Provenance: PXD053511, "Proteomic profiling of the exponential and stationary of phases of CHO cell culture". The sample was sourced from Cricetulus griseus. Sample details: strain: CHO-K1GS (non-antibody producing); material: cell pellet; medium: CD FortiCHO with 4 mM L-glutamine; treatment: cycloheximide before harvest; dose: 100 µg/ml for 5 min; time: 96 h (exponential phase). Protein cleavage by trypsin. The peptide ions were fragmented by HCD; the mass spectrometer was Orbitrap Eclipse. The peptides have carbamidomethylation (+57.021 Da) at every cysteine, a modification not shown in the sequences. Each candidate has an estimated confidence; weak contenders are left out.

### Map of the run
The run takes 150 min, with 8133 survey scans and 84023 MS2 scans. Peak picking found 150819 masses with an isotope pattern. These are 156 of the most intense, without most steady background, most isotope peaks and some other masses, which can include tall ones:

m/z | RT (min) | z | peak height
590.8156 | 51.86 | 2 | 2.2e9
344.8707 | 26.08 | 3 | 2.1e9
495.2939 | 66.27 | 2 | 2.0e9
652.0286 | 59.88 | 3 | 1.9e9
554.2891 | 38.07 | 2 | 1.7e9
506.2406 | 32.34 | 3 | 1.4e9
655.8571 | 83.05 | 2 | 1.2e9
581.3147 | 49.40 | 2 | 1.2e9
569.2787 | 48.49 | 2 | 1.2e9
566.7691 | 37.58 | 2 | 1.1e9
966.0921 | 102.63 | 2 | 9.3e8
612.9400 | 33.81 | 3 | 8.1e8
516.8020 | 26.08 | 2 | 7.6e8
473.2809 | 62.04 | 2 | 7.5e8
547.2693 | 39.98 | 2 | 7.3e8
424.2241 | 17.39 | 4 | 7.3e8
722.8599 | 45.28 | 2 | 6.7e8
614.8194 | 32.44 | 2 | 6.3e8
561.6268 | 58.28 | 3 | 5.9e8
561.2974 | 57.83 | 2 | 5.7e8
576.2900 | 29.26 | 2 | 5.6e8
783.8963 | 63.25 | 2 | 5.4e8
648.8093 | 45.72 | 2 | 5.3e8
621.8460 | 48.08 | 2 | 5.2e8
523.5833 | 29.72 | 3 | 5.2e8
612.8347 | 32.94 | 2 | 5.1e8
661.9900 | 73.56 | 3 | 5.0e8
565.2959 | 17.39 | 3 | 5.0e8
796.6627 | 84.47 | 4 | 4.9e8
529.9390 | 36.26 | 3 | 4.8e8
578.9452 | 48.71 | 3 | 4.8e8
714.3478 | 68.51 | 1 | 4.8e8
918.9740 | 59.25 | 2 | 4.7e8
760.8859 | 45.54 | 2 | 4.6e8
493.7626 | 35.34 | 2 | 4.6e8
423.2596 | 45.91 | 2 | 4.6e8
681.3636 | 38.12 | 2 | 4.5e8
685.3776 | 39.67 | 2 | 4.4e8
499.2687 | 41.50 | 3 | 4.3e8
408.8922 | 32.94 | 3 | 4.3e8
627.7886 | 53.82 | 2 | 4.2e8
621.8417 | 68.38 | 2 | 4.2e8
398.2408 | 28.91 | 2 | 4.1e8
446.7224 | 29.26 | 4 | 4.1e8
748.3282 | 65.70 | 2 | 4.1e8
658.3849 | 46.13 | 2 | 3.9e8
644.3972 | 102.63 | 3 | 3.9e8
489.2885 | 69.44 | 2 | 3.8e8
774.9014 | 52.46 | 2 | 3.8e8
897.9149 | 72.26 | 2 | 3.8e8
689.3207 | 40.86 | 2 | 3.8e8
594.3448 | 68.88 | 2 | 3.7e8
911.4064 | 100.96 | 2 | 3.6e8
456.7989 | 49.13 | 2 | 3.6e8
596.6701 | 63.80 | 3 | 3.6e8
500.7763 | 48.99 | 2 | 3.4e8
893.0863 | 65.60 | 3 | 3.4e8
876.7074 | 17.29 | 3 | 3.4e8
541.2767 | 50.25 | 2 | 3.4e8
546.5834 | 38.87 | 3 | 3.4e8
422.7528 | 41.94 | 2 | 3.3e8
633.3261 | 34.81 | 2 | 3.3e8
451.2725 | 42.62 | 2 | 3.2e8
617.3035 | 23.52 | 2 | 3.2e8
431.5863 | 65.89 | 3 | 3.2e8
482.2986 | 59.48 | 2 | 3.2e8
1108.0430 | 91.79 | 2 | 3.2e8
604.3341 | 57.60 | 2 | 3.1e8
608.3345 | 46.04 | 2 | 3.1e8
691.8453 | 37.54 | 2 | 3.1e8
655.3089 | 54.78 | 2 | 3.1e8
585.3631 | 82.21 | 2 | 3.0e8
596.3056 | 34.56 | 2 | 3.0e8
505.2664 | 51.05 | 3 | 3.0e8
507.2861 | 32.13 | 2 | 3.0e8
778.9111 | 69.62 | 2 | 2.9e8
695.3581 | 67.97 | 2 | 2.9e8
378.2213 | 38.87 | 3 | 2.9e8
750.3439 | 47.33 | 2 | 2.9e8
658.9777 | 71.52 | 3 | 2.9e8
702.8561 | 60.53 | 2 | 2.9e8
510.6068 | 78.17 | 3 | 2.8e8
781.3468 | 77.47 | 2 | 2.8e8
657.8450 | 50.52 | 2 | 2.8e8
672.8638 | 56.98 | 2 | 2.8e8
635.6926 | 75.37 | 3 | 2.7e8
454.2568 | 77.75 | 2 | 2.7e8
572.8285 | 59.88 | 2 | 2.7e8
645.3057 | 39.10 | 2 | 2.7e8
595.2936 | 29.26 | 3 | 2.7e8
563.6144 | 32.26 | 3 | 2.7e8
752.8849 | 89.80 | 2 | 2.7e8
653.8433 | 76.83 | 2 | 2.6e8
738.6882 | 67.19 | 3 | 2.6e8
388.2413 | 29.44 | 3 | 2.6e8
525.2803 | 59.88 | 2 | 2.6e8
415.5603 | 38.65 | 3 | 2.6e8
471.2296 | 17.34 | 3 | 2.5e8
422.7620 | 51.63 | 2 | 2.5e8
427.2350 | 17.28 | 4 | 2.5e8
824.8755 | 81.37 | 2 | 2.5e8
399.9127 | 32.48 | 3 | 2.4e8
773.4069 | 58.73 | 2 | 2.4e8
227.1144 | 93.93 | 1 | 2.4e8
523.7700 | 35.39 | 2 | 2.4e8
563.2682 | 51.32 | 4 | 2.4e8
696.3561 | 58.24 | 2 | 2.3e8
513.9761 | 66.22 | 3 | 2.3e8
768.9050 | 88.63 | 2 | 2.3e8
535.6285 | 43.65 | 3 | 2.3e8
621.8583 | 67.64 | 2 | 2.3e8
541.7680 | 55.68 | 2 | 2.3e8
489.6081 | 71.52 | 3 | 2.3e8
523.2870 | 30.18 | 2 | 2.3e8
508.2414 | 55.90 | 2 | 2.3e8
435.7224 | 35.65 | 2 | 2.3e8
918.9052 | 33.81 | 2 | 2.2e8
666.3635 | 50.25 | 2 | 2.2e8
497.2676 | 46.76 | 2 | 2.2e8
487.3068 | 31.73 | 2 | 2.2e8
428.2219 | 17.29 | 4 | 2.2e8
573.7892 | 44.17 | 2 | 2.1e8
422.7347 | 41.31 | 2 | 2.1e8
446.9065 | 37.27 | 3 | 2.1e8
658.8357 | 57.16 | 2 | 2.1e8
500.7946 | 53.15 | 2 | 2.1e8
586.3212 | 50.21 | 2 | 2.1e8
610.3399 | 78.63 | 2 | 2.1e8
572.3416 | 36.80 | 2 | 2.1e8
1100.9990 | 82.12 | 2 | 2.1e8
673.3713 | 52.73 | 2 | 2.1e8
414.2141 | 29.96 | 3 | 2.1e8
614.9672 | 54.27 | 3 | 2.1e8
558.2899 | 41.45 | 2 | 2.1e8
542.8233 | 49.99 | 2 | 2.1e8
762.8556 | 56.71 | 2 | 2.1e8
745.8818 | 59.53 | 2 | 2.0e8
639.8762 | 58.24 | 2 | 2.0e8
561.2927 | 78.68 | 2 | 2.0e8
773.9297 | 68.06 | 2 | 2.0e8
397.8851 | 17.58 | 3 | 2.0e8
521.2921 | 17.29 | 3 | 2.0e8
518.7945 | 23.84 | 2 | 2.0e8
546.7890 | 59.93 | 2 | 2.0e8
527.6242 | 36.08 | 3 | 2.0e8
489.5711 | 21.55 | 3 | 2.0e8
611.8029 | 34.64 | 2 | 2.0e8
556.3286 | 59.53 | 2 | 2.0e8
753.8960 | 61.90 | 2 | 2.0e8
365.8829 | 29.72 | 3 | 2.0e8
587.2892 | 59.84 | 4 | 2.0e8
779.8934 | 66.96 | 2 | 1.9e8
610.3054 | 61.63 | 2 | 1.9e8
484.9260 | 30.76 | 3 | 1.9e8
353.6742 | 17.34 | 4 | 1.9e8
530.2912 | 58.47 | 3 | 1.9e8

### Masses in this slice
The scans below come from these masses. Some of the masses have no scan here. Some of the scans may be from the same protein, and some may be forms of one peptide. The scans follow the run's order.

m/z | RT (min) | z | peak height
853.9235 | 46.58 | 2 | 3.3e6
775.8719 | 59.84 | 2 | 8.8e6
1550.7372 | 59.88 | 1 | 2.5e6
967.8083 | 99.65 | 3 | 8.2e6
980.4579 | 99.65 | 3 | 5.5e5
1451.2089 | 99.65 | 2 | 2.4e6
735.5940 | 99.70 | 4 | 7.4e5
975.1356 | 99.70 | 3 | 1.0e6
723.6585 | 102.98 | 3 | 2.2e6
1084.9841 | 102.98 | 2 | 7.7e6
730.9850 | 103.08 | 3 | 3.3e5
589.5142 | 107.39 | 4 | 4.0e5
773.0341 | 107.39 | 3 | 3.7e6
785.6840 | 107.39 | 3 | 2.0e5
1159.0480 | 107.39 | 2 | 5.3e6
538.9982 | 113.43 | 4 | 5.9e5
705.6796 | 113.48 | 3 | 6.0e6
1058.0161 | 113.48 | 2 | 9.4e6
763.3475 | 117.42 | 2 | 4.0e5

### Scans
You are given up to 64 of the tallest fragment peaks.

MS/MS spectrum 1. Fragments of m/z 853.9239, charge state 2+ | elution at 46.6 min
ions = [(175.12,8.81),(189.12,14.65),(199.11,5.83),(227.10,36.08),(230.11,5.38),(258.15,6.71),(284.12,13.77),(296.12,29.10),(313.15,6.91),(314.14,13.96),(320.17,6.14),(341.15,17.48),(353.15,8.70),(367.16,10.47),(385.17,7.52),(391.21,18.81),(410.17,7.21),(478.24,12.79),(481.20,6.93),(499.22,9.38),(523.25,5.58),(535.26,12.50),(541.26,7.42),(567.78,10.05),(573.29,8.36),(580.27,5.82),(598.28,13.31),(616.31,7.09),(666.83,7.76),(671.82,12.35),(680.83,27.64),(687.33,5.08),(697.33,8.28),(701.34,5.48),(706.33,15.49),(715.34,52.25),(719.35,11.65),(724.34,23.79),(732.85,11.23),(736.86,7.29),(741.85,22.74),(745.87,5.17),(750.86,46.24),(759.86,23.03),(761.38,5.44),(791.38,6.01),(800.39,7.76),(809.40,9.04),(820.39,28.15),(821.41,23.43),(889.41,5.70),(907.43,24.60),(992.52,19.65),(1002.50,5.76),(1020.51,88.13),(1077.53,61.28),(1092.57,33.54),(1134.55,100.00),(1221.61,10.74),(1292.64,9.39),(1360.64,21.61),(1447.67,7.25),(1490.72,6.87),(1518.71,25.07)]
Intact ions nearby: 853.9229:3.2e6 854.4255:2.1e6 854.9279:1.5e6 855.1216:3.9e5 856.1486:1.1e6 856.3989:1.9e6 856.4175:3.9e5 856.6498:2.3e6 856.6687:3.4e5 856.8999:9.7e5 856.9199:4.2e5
Top candidate: RYASGPSTSLGGPESAVA (very high)
From: Plectin (LOC113834516, A0A8C2MMF7)
Peak identities:
189.12 y2 +VA
573.29 y6
687.33 y8 +GG
320.17 b2 +RY
391.21 b3 +A
478.24 b4 +S
535.26 b5 +G
719.35 b7 +PS
820.39 b8 +T
907.43 b9 +S
1020.51 b10 +L
1077.53 b11 +G
1134.55 b12 +G
567.78 b12++
616.31 b13++ +P
1360.64 b14 +E
680.83 b14++
1447.67 b15 +S
724.34 b15++
1518.71 b16 +A
759.86 b16++
809.40 b17++ +V
701.34 b7-H2O
889.41 b9-H2O
1002.50 b10-H2O
671.82 b14-H2O++
715.34 b15-H2O++
750.86 b16-H2O++
800.39 b17-H2O++
992.52 a10
1490.72 a16
199.11 int(PE-CO)
227.10 int(PE)
258.15 int(SLG)
284.12 int(GPE)
296.12 int(PES-H2O)
313.15 int(ASGP)
314.14 int(PES)
341.15 int(GGPE)
385.17 int(PESA)

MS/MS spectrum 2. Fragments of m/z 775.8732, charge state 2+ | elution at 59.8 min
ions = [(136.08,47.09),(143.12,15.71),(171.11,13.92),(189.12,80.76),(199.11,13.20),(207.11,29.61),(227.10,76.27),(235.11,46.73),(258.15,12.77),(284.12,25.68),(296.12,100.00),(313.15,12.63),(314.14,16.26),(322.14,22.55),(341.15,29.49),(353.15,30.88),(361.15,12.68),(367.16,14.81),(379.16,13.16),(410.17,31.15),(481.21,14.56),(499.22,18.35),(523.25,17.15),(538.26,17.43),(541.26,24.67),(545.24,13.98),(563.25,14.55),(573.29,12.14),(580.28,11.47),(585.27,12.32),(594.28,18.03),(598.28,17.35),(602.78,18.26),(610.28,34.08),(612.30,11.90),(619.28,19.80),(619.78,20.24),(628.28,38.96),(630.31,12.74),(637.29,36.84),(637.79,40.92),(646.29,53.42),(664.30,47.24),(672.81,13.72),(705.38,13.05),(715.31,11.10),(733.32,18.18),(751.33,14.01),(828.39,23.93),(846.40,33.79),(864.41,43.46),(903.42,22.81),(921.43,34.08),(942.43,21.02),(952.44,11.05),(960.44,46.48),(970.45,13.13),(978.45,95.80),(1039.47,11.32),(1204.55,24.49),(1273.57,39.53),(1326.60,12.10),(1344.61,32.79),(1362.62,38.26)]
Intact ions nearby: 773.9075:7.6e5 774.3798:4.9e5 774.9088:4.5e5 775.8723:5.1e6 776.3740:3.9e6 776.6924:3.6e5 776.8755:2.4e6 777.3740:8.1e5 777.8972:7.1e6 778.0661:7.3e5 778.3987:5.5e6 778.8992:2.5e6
Against scan 1, the neutral mass is about 156.10 Da lighter. Recurring here: scan 1's y2 and y6. Moved by the same mass: scan 1's b3 to 235.11 (b2 here), b4 to 322.14 (b3 here), b5 to 379.16 (b4 here), b7 to 563.25 (b6 here), b8 to 664.30 (b7 here).
Top candidate: YASGPSTSLGGPESAVA (very high)
From: Plectin (LOC113834516, A0A8C2MMF7)
Peak identities:
189.12 y2 +VA
573.29 y6
630.31 y7 +G
235.11 b2 +YA
322.14 b3 +S
379.16 b4 +G
563.25 b6 +PS
664.30 b7 +T
751.33 b8 +S
864.41 b9 +L
921.43 b10 +G
978.45 b11 +G
1204.55 b13 +PE
1362.62 b15 +SA
171.11 y2-H2O
612.30 y7-H2O
361.15 b4-H2O
545.24 b6-H2O
646.29 b7-H2O
733.32 b8-H2O
846.40 b9-H2O
903.42 b10-H2O
960.44 b11-H2O
1273.57 b14-H2O
1344.61 b15-H2O
207.11 a2
199.11 int(PE-CO)
227.10 int(PE)
258.15 int(SLG)
284.12 int(GPE)
296.12 int(PES-H2O)
313.15 int(ASGP)
314.14 int(PES)
341.15 int(GGPE)
136.08 immonium Y

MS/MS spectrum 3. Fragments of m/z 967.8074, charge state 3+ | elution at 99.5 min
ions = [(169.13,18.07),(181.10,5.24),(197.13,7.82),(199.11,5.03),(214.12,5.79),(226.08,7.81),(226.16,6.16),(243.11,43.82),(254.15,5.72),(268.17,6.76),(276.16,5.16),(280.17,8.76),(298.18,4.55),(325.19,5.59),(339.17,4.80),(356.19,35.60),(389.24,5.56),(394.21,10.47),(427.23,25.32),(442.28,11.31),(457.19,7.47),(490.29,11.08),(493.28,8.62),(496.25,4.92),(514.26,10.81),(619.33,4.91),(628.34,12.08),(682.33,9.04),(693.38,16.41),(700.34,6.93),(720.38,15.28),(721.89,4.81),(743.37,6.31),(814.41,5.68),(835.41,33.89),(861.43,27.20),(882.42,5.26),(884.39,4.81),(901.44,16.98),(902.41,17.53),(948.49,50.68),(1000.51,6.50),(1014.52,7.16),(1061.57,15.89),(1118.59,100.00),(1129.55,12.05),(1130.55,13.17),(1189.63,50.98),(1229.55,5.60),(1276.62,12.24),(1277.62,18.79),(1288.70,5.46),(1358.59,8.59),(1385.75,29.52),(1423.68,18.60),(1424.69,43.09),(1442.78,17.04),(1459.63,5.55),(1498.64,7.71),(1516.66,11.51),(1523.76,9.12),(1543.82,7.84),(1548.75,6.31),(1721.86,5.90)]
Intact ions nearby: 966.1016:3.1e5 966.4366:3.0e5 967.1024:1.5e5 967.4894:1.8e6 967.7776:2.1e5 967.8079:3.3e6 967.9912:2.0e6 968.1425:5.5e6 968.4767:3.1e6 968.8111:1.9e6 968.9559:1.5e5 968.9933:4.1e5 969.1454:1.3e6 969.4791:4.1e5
Top candidate: NQLASWSDPTEETGPVAGILDTETLEK (very high)
From: Plectin (LOC113834516, A0A8C2MMF7)
Peak identities:
276.16 y2 +EK
389.24 y3 +L
490.29 y4 +T
619.33 y5 +E
720.38 y6 +T
835.41 y7 +D
948.49 y8 +L
1061.57 y9 +I
1118.59 y10 +G
1189.63 y11 +A
1288.70 y12 +V
1385.75 y13 +P
693.38 y13++
1442.78 y14 +G
721.89 y14++
1543.82 y15 +T
1000.51 y19++
243.11 b2 +NQ
356.19 b3 +L
427.23 b4 +A
514.26 b5 +S
700.34 b6 +W
1229.55 b11
1358.59 b12 +E
1459.63 b13 +T
1516.66 b14 +G
226.08 b2-NH3
339.17 b3-NH3
496.25 b5-H2O
682.33 b6-H2O
884.39 b8-H2O
1498.64 b14-H2O
169.13 int(PV-CO)
181.10 int(PT-H2O)
197.13 int(PV)
199.11 int(PT)
254.15 int(GPV)
268.17 int(PVA)
325.19 int(GPVA)
457.19 int(PTEE)
Probably co-isolated: VNPTVFFDISADGEPLGR, charge 2, m/z 967.49; its peaks: b2 214.12, y4 442.28, y6 628.34, y7 743.37, y8 814.41, y9 901.44, y10 1014.52, y11 1129.55, y12 1276.62, y13 1423.68

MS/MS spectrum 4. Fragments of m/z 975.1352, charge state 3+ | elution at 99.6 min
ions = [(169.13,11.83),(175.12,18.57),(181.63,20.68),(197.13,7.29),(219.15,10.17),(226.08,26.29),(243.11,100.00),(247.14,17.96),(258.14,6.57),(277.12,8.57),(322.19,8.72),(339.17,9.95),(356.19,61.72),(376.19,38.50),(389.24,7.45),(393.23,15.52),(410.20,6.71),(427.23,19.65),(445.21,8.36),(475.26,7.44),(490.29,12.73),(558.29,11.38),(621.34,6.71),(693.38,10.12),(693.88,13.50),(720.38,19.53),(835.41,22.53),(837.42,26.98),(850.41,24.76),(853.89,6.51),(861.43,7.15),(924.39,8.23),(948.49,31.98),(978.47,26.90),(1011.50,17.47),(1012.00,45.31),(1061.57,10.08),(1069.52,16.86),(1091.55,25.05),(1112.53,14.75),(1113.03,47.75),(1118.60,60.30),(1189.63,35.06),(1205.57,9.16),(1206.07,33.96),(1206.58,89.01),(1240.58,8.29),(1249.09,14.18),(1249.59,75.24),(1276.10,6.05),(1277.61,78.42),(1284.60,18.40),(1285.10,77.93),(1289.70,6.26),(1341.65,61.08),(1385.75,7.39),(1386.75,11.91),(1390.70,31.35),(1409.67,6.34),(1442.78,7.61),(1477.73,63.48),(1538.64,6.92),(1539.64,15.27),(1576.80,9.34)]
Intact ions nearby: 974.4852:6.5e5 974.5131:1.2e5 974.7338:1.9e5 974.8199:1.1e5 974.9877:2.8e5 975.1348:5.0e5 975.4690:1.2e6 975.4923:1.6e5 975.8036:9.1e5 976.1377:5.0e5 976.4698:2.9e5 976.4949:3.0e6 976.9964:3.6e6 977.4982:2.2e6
Against scan 3, the neutral mass is about 21.98 Da heavier. Shared peaks include that scan's y7, y8, y9, y10, y11, y13, y13++ and y14. Moved by the same mass, divided by the ion's charge: scan 3's b14 to 1538.64, y19++ to 1011.50.
Top candidate: NQLASWSDPTEETGPVAGILDTETLEK + a sodium ion in place of a proton (+21.982 Da) (site open) (high)
From: Plectin (LOC113834516, A0A8C2MMF7)
Peak identities:
389.24 y3 +LEK
490.29 y4 +T
720.38 y6 +TE
835.41 y7 +D
948.49 y8 +L
1061.57 y9 +I
1118.60 y10 +G
1189.63 y11 +A
1385.75 y13 +PV
693.38 y13++
1442.78 y14 +G
1011.50 y19++
1112.53 y21++ +SD
1205.57 y22++ +W
1249.09 y23++ +S
1284.60 y24++ +A
243.11 b2 +NQ
356.19 b3 +L
427.23 b4 +A
1538.64 b14
258.14 y2-H2O
1240.58 y23-NH3++
1276.10 y24-NH3++
226.08 b2-NH3
339.17 b3-NH3
410.20 b4-NH3
693.88 y13++ isotope
1386.75 y13 isotope

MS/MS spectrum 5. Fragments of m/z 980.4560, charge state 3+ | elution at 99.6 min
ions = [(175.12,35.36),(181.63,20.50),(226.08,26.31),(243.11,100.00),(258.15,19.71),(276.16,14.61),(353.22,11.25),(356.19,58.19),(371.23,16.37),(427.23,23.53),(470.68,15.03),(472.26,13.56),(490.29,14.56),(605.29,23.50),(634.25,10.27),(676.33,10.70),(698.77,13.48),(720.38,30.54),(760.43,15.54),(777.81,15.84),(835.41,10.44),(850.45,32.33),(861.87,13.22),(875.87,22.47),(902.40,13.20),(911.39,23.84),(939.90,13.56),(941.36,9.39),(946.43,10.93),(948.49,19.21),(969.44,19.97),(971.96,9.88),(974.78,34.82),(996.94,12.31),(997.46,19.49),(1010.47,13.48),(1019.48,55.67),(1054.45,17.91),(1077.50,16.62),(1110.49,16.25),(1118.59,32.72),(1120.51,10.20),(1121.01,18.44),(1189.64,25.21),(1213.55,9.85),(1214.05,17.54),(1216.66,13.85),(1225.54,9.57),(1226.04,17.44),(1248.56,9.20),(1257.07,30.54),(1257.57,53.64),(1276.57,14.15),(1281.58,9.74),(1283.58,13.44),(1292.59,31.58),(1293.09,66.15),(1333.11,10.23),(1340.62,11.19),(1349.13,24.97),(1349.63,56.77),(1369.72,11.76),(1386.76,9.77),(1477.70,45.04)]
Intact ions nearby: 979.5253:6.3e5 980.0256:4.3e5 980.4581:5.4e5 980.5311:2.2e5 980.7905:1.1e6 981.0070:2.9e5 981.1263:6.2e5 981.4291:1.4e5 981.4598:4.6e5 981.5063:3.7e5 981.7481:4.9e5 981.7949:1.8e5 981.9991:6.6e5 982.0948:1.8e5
Top candidate: unassigned

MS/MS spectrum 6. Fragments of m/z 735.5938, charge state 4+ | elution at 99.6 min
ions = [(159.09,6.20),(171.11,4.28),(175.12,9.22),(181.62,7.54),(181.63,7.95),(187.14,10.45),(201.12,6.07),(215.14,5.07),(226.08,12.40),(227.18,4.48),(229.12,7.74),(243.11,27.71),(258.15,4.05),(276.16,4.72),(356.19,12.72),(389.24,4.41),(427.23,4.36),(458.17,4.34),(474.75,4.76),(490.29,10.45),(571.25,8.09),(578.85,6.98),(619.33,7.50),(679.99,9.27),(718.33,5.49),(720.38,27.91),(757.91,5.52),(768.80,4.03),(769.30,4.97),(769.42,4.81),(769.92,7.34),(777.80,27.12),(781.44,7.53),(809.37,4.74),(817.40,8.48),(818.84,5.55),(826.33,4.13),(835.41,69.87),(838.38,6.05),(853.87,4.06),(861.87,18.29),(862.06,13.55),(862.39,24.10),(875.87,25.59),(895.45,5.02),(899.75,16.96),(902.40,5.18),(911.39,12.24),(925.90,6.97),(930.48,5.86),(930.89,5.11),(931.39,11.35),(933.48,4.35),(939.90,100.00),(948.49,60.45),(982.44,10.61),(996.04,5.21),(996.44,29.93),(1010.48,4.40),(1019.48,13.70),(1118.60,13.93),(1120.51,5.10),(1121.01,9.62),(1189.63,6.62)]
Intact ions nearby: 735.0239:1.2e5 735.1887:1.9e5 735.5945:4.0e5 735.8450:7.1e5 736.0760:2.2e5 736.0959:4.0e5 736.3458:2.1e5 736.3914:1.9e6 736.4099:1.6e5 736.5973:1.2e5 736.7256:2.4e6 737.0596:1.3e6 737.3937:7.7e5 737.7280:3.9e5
Against scan 3, this peptide measures about 37.95 Da heavier. Shared peaks include that scan's y3, y4, y5, y6, y7, y8, y10 and y11. Shifted by that mass, divided by the ion's charge: that scan's y19++ to 1019.48.
Top candidate: NQLASWSDPTEETGPVAGILDTETLEK and a calcium ion in place of two protons (+37.947 Da), position not fixed by the fragments (high)
From: Plectin (LOC113834516, A0A8C2MMF7)
Peak identities:
276.16 y2 +EK
389.24 y3 +L
490.29 y4 +T
619.33 y5 +E
720.38 y6 +T
835.41 y7 +D
948.49 y8 +L
474.75 y8++
1118.60 y10 +GI
1189.63 y11 +A
1019.48 y19++
1120.51 y21++ +SD
243.11 b2 +NQ
356.19 b3 +L
427.23 b4 +A
902.40 b8
258.15 y2-H2O
817.40 y7-H2O
930.48 y8-H2O
1010.48 y19-H2O++
226.08 b2-NH3
171.11 int(VA)
187.14 int(TL-CO)
201.12 int(LD-CO)
215.14 int(TL)
227.18 int(IL)
229.12 int(LD)
159.09 immonium W
1121.01 y21++ isotope

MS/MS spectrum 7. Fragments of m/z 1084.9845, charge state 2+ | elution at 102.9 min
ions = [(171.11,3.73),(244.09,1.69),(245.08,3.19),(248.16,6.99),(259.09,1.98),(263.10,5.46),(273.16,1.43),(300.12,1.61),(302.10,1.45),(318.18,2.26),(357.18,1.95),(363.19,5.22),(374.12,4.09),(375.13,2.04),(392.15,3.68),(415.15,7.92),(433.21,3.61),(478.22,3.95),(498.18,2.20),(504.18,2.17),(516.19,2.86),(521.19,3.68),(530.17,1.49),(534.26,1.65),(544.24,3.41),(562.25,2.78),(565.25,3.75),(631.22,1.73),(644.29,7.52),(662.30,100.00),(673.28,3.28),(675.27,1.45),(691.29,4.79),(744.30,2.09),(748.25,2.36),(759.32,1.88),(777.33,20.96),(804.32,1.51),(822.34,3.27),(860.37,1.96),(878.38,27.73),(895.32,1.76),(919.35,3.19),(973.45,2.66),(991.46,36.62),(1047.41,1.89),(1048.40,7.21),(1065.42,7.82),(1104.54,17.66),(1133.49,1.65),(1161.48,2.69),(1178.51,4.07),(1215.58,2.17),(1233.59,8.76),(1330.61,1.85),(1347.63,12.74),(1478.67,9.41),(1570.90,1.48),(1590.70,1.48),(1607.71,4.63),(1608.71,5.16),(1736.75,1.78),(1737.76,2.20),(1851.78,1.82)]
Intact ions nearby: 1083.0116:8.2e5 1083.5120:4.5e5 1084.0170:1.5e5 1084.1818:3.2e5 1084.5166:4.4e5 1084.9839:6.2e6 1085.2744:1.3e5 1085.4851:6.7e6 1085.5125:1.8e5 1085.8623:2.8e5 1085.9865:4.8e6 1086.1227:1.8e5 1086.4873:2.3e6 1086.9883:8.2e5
Top candidate: GLFDEEMNEILTDPSDDTK (very high)
From: Plectin (LOC113834516, A0A8C2MMF7)
Peak identities:
248.16 y2 +TK
363.19 y3 +D
478.22 y4 +D
565.25 y5 +S
662.30 y6 +P
777.33 y7 +D
878.38 y8 +T
991.46 y9 +L
1104.54 y10 +I
1233.59 y11 +E
1347.63 y12 +N
1478.67 y13 +M
1607.71 y14 +E
1736.75 y15 +E
1851.78 y16 +D
171.11 b2 +GL
318.18 b3 +F
433.21 b4 +D
562.25 b5 +E
691.29 b6 +E
822.34 b7 +M
1065.42 b9 +NE
1178.51 b10 +I
644.29 y6-H2O
759.32 y7-H2O
860.37 y8-H2O
973.45 y9-H2O
1215.58 y11-H2O
1330.61 y12-NH3
1590.70 y14-NH3
544.24 b5-H2O
673.28 b6-H2O
804.32 b7-H2O
919.35 b8-NH3
1047.41 b9-H2O
1048.40 b9-NH3
1161.48 b10-NH3
534.26 a5
244.09 int(NE)
245.08 int(DE)
259.09 int(EE)
263.10 int(FD)
300.12 int(DPS)
357.18 int(NEI)
374.12 int(DEE)
375.13 int(EMN)
392.15 int(FDE)
415.15 int(DPSD)
504.18 int(EEMN)
516.19 int(PSDDT)
521.19 int(FDEE)
1608.71 y14 isotope
1737.76 y15 isotope

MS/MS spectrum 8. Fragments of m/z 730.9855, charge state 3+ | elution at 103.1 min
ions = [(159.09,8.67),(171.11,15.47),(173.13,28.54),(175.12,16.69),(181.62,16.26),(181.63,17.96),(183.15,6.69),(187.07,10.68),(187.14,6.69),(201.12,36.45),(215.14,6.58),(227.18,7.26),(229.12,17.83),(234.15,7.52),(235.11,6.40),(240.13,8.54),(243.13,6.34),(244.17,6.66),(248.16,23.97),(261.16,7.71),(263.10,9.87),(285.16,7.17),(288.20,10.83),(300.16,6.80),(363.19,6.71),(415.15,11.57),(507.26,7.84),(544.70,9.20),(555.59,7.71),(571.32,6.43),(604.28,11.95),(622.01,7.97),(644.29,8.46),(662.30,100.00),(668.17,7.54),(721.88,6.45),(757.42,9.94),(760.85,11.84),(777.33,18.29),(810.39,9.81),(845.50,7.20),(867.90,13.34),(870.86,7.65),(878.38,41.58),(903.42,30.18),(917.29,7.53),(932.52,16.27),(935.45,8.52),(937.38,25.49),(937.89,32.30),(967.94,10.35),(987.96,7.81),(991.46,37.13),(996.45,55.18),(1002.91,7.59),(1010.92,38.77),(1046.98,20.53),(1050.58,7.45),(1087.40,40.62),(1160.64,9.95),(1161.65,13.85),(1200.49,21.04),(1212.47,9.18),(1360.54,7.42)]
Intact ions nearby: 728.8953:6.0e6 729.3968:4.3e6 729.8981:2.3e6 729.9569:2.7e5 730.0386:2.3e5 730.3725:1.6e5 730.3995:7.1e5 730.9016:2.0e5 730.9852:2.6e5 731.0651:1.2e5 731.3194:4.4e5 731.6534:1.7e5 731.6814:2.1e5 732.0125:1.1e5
Compared with scan 7, this peptide measures about 21.98 Da heavier. Shared peaks include that scan's b2, y2, y3, y6, y7, y8 and y9. Moved by the same mass: that scan's b9 to 1087.40, b10 to 1200.49.
Top candidate: GLFDEEMNEILTDPSDDTK with a sodium ion in place of a proton (+21.982 Da); the site is not settled (high)
From: Plectin (LOC113834516, A0A8C2MMF7)
Peak identities:
248.16 y2 +TK
363.19 y3 +D
662.30 y6 +PSD
777.33 y7 +D
878.38 y8 +T
991.46 y9 +L
937.38 y16++
1010.92 y17++ +F
171.11 b2 +GL
1087.40 b9
1200.49 b10 +I
644.29 y6-H2O
870.86 y15-H2O++
415.15 int(DPSD)
937.89 y16++ isotope

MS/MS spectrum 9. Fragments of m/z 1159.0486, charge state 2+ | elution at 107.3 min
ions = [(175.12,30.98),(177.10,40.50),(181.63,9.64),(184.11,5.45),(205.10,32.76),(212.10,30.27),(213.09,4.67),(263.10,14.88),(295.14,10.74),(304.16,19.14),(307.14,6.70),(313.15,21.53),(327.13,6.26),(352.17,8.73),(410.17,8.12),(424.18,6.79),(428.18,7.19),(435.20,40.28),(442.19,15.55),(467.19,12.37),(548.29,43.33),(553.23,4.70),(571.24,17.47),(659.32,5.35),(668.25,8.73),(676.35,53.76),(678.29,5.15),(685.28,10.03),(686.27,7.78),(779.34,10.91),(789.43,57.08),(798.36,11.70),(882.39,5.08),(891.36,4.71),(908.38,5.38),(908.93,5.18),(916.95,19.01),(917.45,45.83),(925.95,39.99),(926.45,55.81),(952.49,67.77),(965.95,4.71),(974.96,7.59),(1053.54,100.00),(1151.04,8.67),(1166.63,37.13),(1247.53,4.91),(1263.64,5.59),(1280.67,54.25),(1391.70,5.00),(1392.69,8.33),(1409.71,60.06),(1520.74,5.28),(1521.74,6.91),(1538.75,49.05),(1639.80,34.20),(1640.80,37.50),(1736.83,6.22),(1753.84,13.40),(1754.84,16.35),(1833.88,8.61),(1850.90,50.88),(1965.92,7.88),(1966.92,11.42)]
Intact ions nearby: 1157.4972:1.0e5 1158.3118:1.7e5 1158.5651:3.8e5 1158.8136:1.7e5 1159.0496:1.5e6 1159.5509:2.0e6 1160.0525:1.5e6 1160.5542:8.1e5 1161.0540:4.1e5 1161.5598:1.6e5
Top candidate: GFFDPNTEENLTYLQLMER (very high)
From: Plectin (LOC113834516, A0A8C2MMF7)
Peak identities:
175.12 y1 +R
304.16 y2 +E
435.20 y3 +M
548.29 y4 +L
676.35 y5 +Q
789.43 y6 +L
952.49 y7 +Y
1053.54 y8 +T
1166.63 y9 +L
1280.67 y10 +N
1409.71 y11 +E
1538.75 y12 +E
1639.80 y13 +T
1753.84 y14 +N
1850.90 y15 +P
925.95 y15++
1965.92 y16 +D
205.10 b2 +GF
352.17 b3 +F
467.19 b4 +D
678.29 b6 +PN
779.34 b7 +T
908.38 b8 +E
659.32 y5-NH3
1263.64 y10-NH3
1391.70 y11-H2O
1392.69 y11-NH3
1520.74 y12-H2O
1521.74 y12-NH3
1736.83 y14-NH3
1833.88 y15-NH3
916.95 y15-H2O++
917.45 y15-NH3++
974.96 y16-NH3++
891.36 b8-NH3
1247.53 b11-NH3
177.10 a2
184.11 int(PN-CO)
212.10 int(PN)
213.09 int(DP)
263.10 int(FD)
295.14 int(PNT-H2O)
313.15 int(PNT)
327.13 int(DPN)
410.17 int(FFD)
428.18 int(DPNT)
442.19 int(PNTE)
571.24 int(PNTEE)
685.28 int(PNTEEN)
926.45 y15++ isotope
1640.80 y13 isotope
1754.84 y14 isotope
1966.92 y16 isotope

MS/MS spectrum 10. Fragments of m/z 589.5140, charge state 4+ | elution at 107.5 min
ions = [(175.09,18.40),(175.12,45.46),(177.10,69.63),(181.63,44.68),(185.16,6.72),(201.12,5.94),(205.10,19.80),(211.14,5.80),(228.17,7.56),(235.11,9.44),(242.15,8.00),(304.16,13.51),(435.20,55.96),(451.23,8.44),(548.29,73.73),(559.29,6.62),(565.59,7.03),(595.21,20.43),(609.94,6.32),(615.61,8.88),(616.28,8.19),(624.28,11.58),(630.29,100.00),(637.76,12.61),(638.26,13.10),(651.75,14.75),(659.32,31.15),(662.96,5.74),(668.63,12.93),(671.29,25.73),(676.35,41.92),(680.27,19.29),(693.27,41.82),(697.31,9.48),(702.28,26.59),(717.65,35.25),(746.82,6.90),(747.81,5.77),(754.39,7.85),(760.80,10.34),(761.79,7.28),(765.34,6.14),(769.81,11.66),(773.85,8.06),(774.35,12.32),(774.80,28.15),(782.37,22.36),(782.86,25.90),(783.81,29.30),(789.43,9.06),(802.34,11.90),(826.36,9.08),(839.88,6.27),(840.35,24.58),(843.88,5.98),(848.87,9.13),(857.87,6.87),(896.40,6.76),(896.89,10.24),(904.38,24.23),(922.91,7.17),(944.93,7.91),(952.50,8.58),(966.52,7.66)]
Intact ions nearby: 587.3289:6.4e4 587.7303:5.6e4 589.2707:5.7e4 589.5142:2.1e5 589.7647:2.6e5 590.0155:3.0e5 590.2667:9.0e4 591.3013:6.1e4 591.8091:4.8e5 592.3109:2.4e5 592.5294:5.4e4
Relative to scan 9, this peptide measures about 37.94 Da heavier. Recurring here: scan 9's b2, y1, y2, y3, y4, y5, y6 and y7. Moved by the same mass, divided by the ion's charge: that scan's y15++ to 944.93.
Top candidate: GFFDPNTEENLTYLQLMER with a calcium ion in place of two protons (+37.947 Da); the site is not settled (high)
From: Plectin (LOC113834516, A0A8C2MMF7)
Peak identities:
175.12 y1 +R
304.16 y2 +E
435.20 y3 +M
548.29 y4 +L
676.35 y5 +Q
789.43 y6 +L
952.50 y7 +Y
896.40 y14++
944.93 y15++ +P
205.10 b2 +GF
659.32 y5-NH3
177.10 a2

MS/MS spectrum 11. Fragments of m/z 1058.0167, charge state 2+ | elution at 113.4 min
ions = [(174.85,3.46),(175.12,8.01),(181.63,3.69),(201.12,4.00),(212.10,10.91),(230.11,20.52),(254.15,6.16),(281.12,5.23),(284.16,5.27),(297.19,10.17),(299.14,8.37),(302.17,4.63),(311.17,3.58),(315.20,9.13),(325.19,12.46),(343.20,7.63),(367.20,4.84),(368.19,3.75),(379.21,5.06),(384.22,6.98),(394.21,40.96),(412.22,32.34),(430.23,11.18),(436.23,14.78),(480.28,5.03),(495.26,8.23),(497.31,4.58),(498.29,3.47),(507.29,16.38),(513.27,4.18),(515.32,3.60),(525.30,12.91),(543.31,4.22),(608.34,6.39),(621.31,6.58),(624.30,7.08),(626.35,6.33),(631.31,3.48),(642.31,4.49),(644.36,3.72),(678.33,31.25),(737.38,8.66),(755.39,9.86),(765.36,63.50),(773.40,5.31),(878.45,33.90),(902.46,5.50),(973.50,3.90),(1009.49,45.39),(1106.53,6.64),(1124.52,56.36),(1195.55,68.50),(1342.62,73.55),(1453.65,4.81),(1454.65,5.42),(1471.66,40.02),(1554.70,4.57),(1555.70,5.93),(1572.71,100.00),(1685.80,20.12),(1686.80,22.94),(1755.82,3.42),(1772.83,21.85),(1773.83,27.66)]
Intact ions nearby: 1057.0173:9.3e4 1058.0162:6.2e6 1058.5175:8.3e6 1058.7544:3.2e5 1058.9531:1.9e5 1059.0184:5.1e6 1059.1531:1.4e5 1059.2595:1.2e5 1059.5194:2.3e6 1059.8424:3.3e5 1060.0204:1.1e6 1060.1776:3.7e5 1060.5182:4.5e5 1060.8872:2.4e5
Top candidate: AGTLSITEFADMLSGNAGGFR (very high)
From: Plectin (LOC113834516, A0A8C2MMF7)
Peak identities:
175.12 y1 +R
379.21 y3 +GF
436.23 y4 +G
621.31 y6 +NA
678.33 y7 +G
765.36 y8 +S
878.45 y9 +L
1009.49 y10 +M
1124.52 y11 +D
1195.55 y12 +A
1342.62 y13 +F
1471.66 y14 +E
1572.71 y15 +T
1685.80 y16 +I
1772.83 y17 +S
230.11 b3 +AGT
343.20 b4 +L
430.23 b5 +S
543.31 b6 +I
644.36 b7 +T
773.40 b8 +E
1106.53 b11 +FAD
1453.65 y14-H2O
1554.70 y15-H2O
1555.70 y15-NH3
212.10 b3-H2O
325.19 b4-H2O
412.22 b5-H2O
525.30 b6-H2O
626.35 b7-H2O
755.39 b8-H2O
902.46 b9-H2O
973.50 b10-H2O
315.20 a4
515.32 a6
201.12 int(LS)
284.16 int(TLS-H2O)
302.17 int(TLS)
1454.65 y14-H2O isotope
1686.80 y16 isotope
1773.83 y17 isotope

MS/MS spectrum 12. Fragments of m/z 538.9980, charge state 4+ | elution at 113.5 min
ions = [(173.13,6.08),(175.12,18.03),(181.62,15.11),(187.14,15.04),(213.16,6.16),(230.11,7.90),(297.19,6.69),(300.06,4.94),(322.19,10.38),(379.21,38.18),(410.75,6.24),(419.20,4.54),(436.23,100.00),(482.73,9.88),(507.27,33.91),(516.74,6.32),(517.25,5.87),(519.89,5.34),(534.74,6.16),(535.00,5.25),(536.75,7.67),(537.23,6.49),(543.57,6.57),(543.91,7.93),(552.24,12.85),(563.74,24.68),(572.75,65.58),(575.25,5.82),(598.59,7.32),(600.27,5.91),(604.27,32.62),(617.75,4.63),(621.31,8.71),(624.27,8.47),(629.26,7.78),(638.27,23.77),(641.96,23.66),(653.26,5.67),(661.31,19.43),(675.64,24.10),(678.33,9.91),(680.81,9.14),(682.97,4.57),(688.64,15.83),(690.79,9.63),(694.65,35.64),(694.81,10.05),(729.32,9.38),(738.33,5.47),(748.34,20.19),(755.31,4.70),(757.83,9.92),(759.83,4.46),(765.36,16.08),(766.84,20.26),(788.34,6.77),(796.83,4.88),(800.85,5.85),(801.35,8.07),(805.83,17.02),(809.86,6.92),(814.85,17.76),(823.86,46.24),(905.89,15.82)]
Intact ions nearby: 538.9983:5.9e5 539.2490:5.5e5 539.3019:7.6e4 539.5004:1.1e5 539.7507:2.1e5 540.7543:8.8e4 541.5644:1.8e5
Against scan 11, this peptide measures about 37.94 Da heavier. The peaks in common include scan 11's b3, y1, y3, y4, y6, y7 and y8.
Top candidate: AGTLSITEFADMLSGNAGGFR + a calcium ion in place of two protons (+37.947 Da) (site open) (high)
From: Plectin (LOC113834516, A0A8C2MMF7)
Peak identities:
175.12 y1 +R
322.19 y2 +F
379.21 y3 +G
436.23 y4 +G
507.27 y5 +A
621.31 y6 +N
678.33 y7 +G
765.36 y8 +S
690.79 y13++
755.31 y14++ +E
805.83 y15++ +T
905.89 y17++ +SI
230.11 b3 +AGT
419.20 y4-NH3
661.31 y7-NH3
748.34 y8-NH3
796.83 y15-H2O++
534.74 precursor-NH3++++
535.00 precursor-NH3++++ isotope

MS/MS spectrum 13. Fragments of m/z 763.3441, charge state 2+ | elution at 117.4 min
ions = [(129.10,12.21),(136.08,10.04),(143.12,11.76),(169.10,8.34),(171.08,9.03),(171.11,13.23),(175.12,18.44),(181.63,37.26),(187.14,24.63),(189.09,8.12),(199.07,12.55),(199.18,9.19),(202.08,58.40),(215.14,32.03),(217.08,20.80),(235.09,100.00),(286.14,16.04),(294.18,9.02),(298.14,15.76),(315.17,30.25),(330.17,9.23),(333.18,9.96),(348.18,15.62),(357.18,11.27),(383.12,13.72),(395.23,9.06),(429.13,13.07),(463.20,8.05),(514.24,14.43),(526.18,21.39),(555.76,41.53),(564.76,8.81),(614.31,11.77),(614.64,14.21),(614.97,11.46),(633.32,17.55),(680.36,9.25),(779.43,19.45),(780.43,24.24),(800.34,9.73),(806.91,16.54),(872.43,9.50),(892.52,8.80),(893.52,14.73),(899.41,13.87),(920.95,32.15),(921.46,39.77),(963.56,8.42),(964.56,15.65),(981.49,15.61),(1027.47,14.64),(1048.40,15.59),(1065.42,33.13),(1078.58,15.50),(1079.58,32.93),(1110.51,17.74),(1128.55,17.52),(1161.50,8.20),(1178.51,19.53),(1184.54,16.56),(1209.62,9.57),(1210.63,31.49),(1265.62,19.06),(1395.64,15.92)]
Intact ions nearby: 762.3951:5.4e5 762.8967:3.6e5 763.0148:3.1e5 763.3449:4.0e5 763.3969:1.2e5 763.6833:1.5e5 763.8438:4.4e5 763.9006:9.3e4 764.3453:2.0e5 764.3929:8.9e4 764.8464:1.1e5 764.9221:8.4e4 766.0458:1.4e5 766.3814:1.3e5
Compared with scan 7, this peptide measures about 643.28 Da lighter. Shared peaks include scan 7's b2, b9 and b10. Moved by the same mass: scan 7's y8 to 235.09 (y2 here), y9 to 348.18 (y3 here).
Top candidate: GLFDEEMNEILTD (moderate)
From: Plectin (LOC113834516, A0A8C2MMF7), if the peptide is right
Peak identities:
235.09 y2 +TD
348.18 y3 +L
171.11 b2 +GL
1065.42 b9
1178.51 b10 +I
217.08 y2-H2O
330.17 y3-H2O
1048.40 b9-NH3
143.12 a2
357.18 int(NEI)

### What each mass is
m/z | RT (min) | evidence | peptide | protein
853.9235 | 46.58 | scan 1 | RYASGPSTSLGGPESAVA | Plectin (A0A8C2MMF7)
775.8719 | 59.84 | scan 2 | YASGPSTSLGGPESAVA | Plectin (A0A8C2MMF7)
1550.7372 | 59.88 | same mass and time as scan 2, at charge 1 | YASGPSTSLGGPESAVA | Plectin (A0A8C2MMF7)
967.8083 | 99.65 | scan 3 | NQLASWSDPTEETGPVAGILDTETLEK | Plectin (A0A8C2MMF7)
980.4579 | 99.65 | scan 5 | unknown | -
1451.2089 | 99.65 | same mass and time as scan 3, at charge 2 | NQLASWSDPTEETGPVAGILDTETLEK | Plectin (A0A8C2MMF7)
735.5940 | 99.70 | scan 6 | NQLASWSDPTEETGPVAGILDTETLEK + a calcium ion in place of two protons (+37.947 Da) (site open) | Plectin (A0A8C2MMF7)
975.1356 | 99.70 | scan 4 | NQLASWSDPTEETGPVAGILDTETLEK and a sodium ion in place of a proton (+21.982 Da), position not fixed by the fragments | Plectin (A0A8C2MMF7)
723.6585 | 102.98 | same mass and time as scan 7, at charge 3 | GLFDEEMNEILTDPSDDTK | Plectin (A0A8C2MMF7)
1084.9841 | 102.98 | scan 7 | GLFDEEMNEILTDPSDDTK | Plectin (A0A8C2MMF7)
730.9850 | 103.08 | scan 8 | GLFDEEMNEILTDPSDDTK with a sodium ion in place of a proton (+21.982 Da); the site is not settled | Plectin (A0A8C2MMF7)
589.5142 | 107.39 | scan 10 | GFFDPNTEENLTYLQLMER with a calcium ion in place of two protons (+37.947 Da) (unlocalised) | Plectin (A0A8C2MMF7)
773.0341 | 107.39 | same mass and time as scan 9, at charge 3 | GFFDPNTEENLTYLQLMER | Plectin (A0A8C2MMF7)
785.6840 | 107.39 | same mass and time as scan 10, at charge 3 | GFFDPNTEENLTYLQLMER plus a calcium ion in place of two protons (+37.947 Da), site not determined | Plectin (A0A8C2MMF7)
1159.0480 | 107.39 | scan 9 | GFFDPNTEENLTYLQLMER | Plectin (A0A8C2MMF7)
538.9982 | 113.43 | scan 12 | AGTLSITEFADMLSGNAGGFR, carrying a calcium ion in place of two protons (+37.947 Da) at an undetermined site | Plectin (A0A8C2MMF7)
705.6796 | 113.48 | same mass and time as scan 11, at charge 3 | AGTLSITEFADMLSGNAGGFR | Plectin (A0A8C2MMF7)
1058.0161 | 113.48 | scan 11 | AGTLSITEFADMLSGNAGGFR | Plectin (A0A8C2MMF7)
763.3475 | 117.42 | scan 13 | GLFDEEMNEILTD (uncertain) | Plectin (A0A8C2MMF7), if the peptide is right

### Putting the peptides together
- Scans 1, 2, 3, 4, 6, 7, 8, 9, 10, 11 and 12: 6 peptides of Plectin (LOC113834516, A0A8C2MMF7). These scans cover residues 4215-4252, 4369-4389, 4410-4436 and 4675-4692 of its 4692 residues. Scan 13 may belong here too.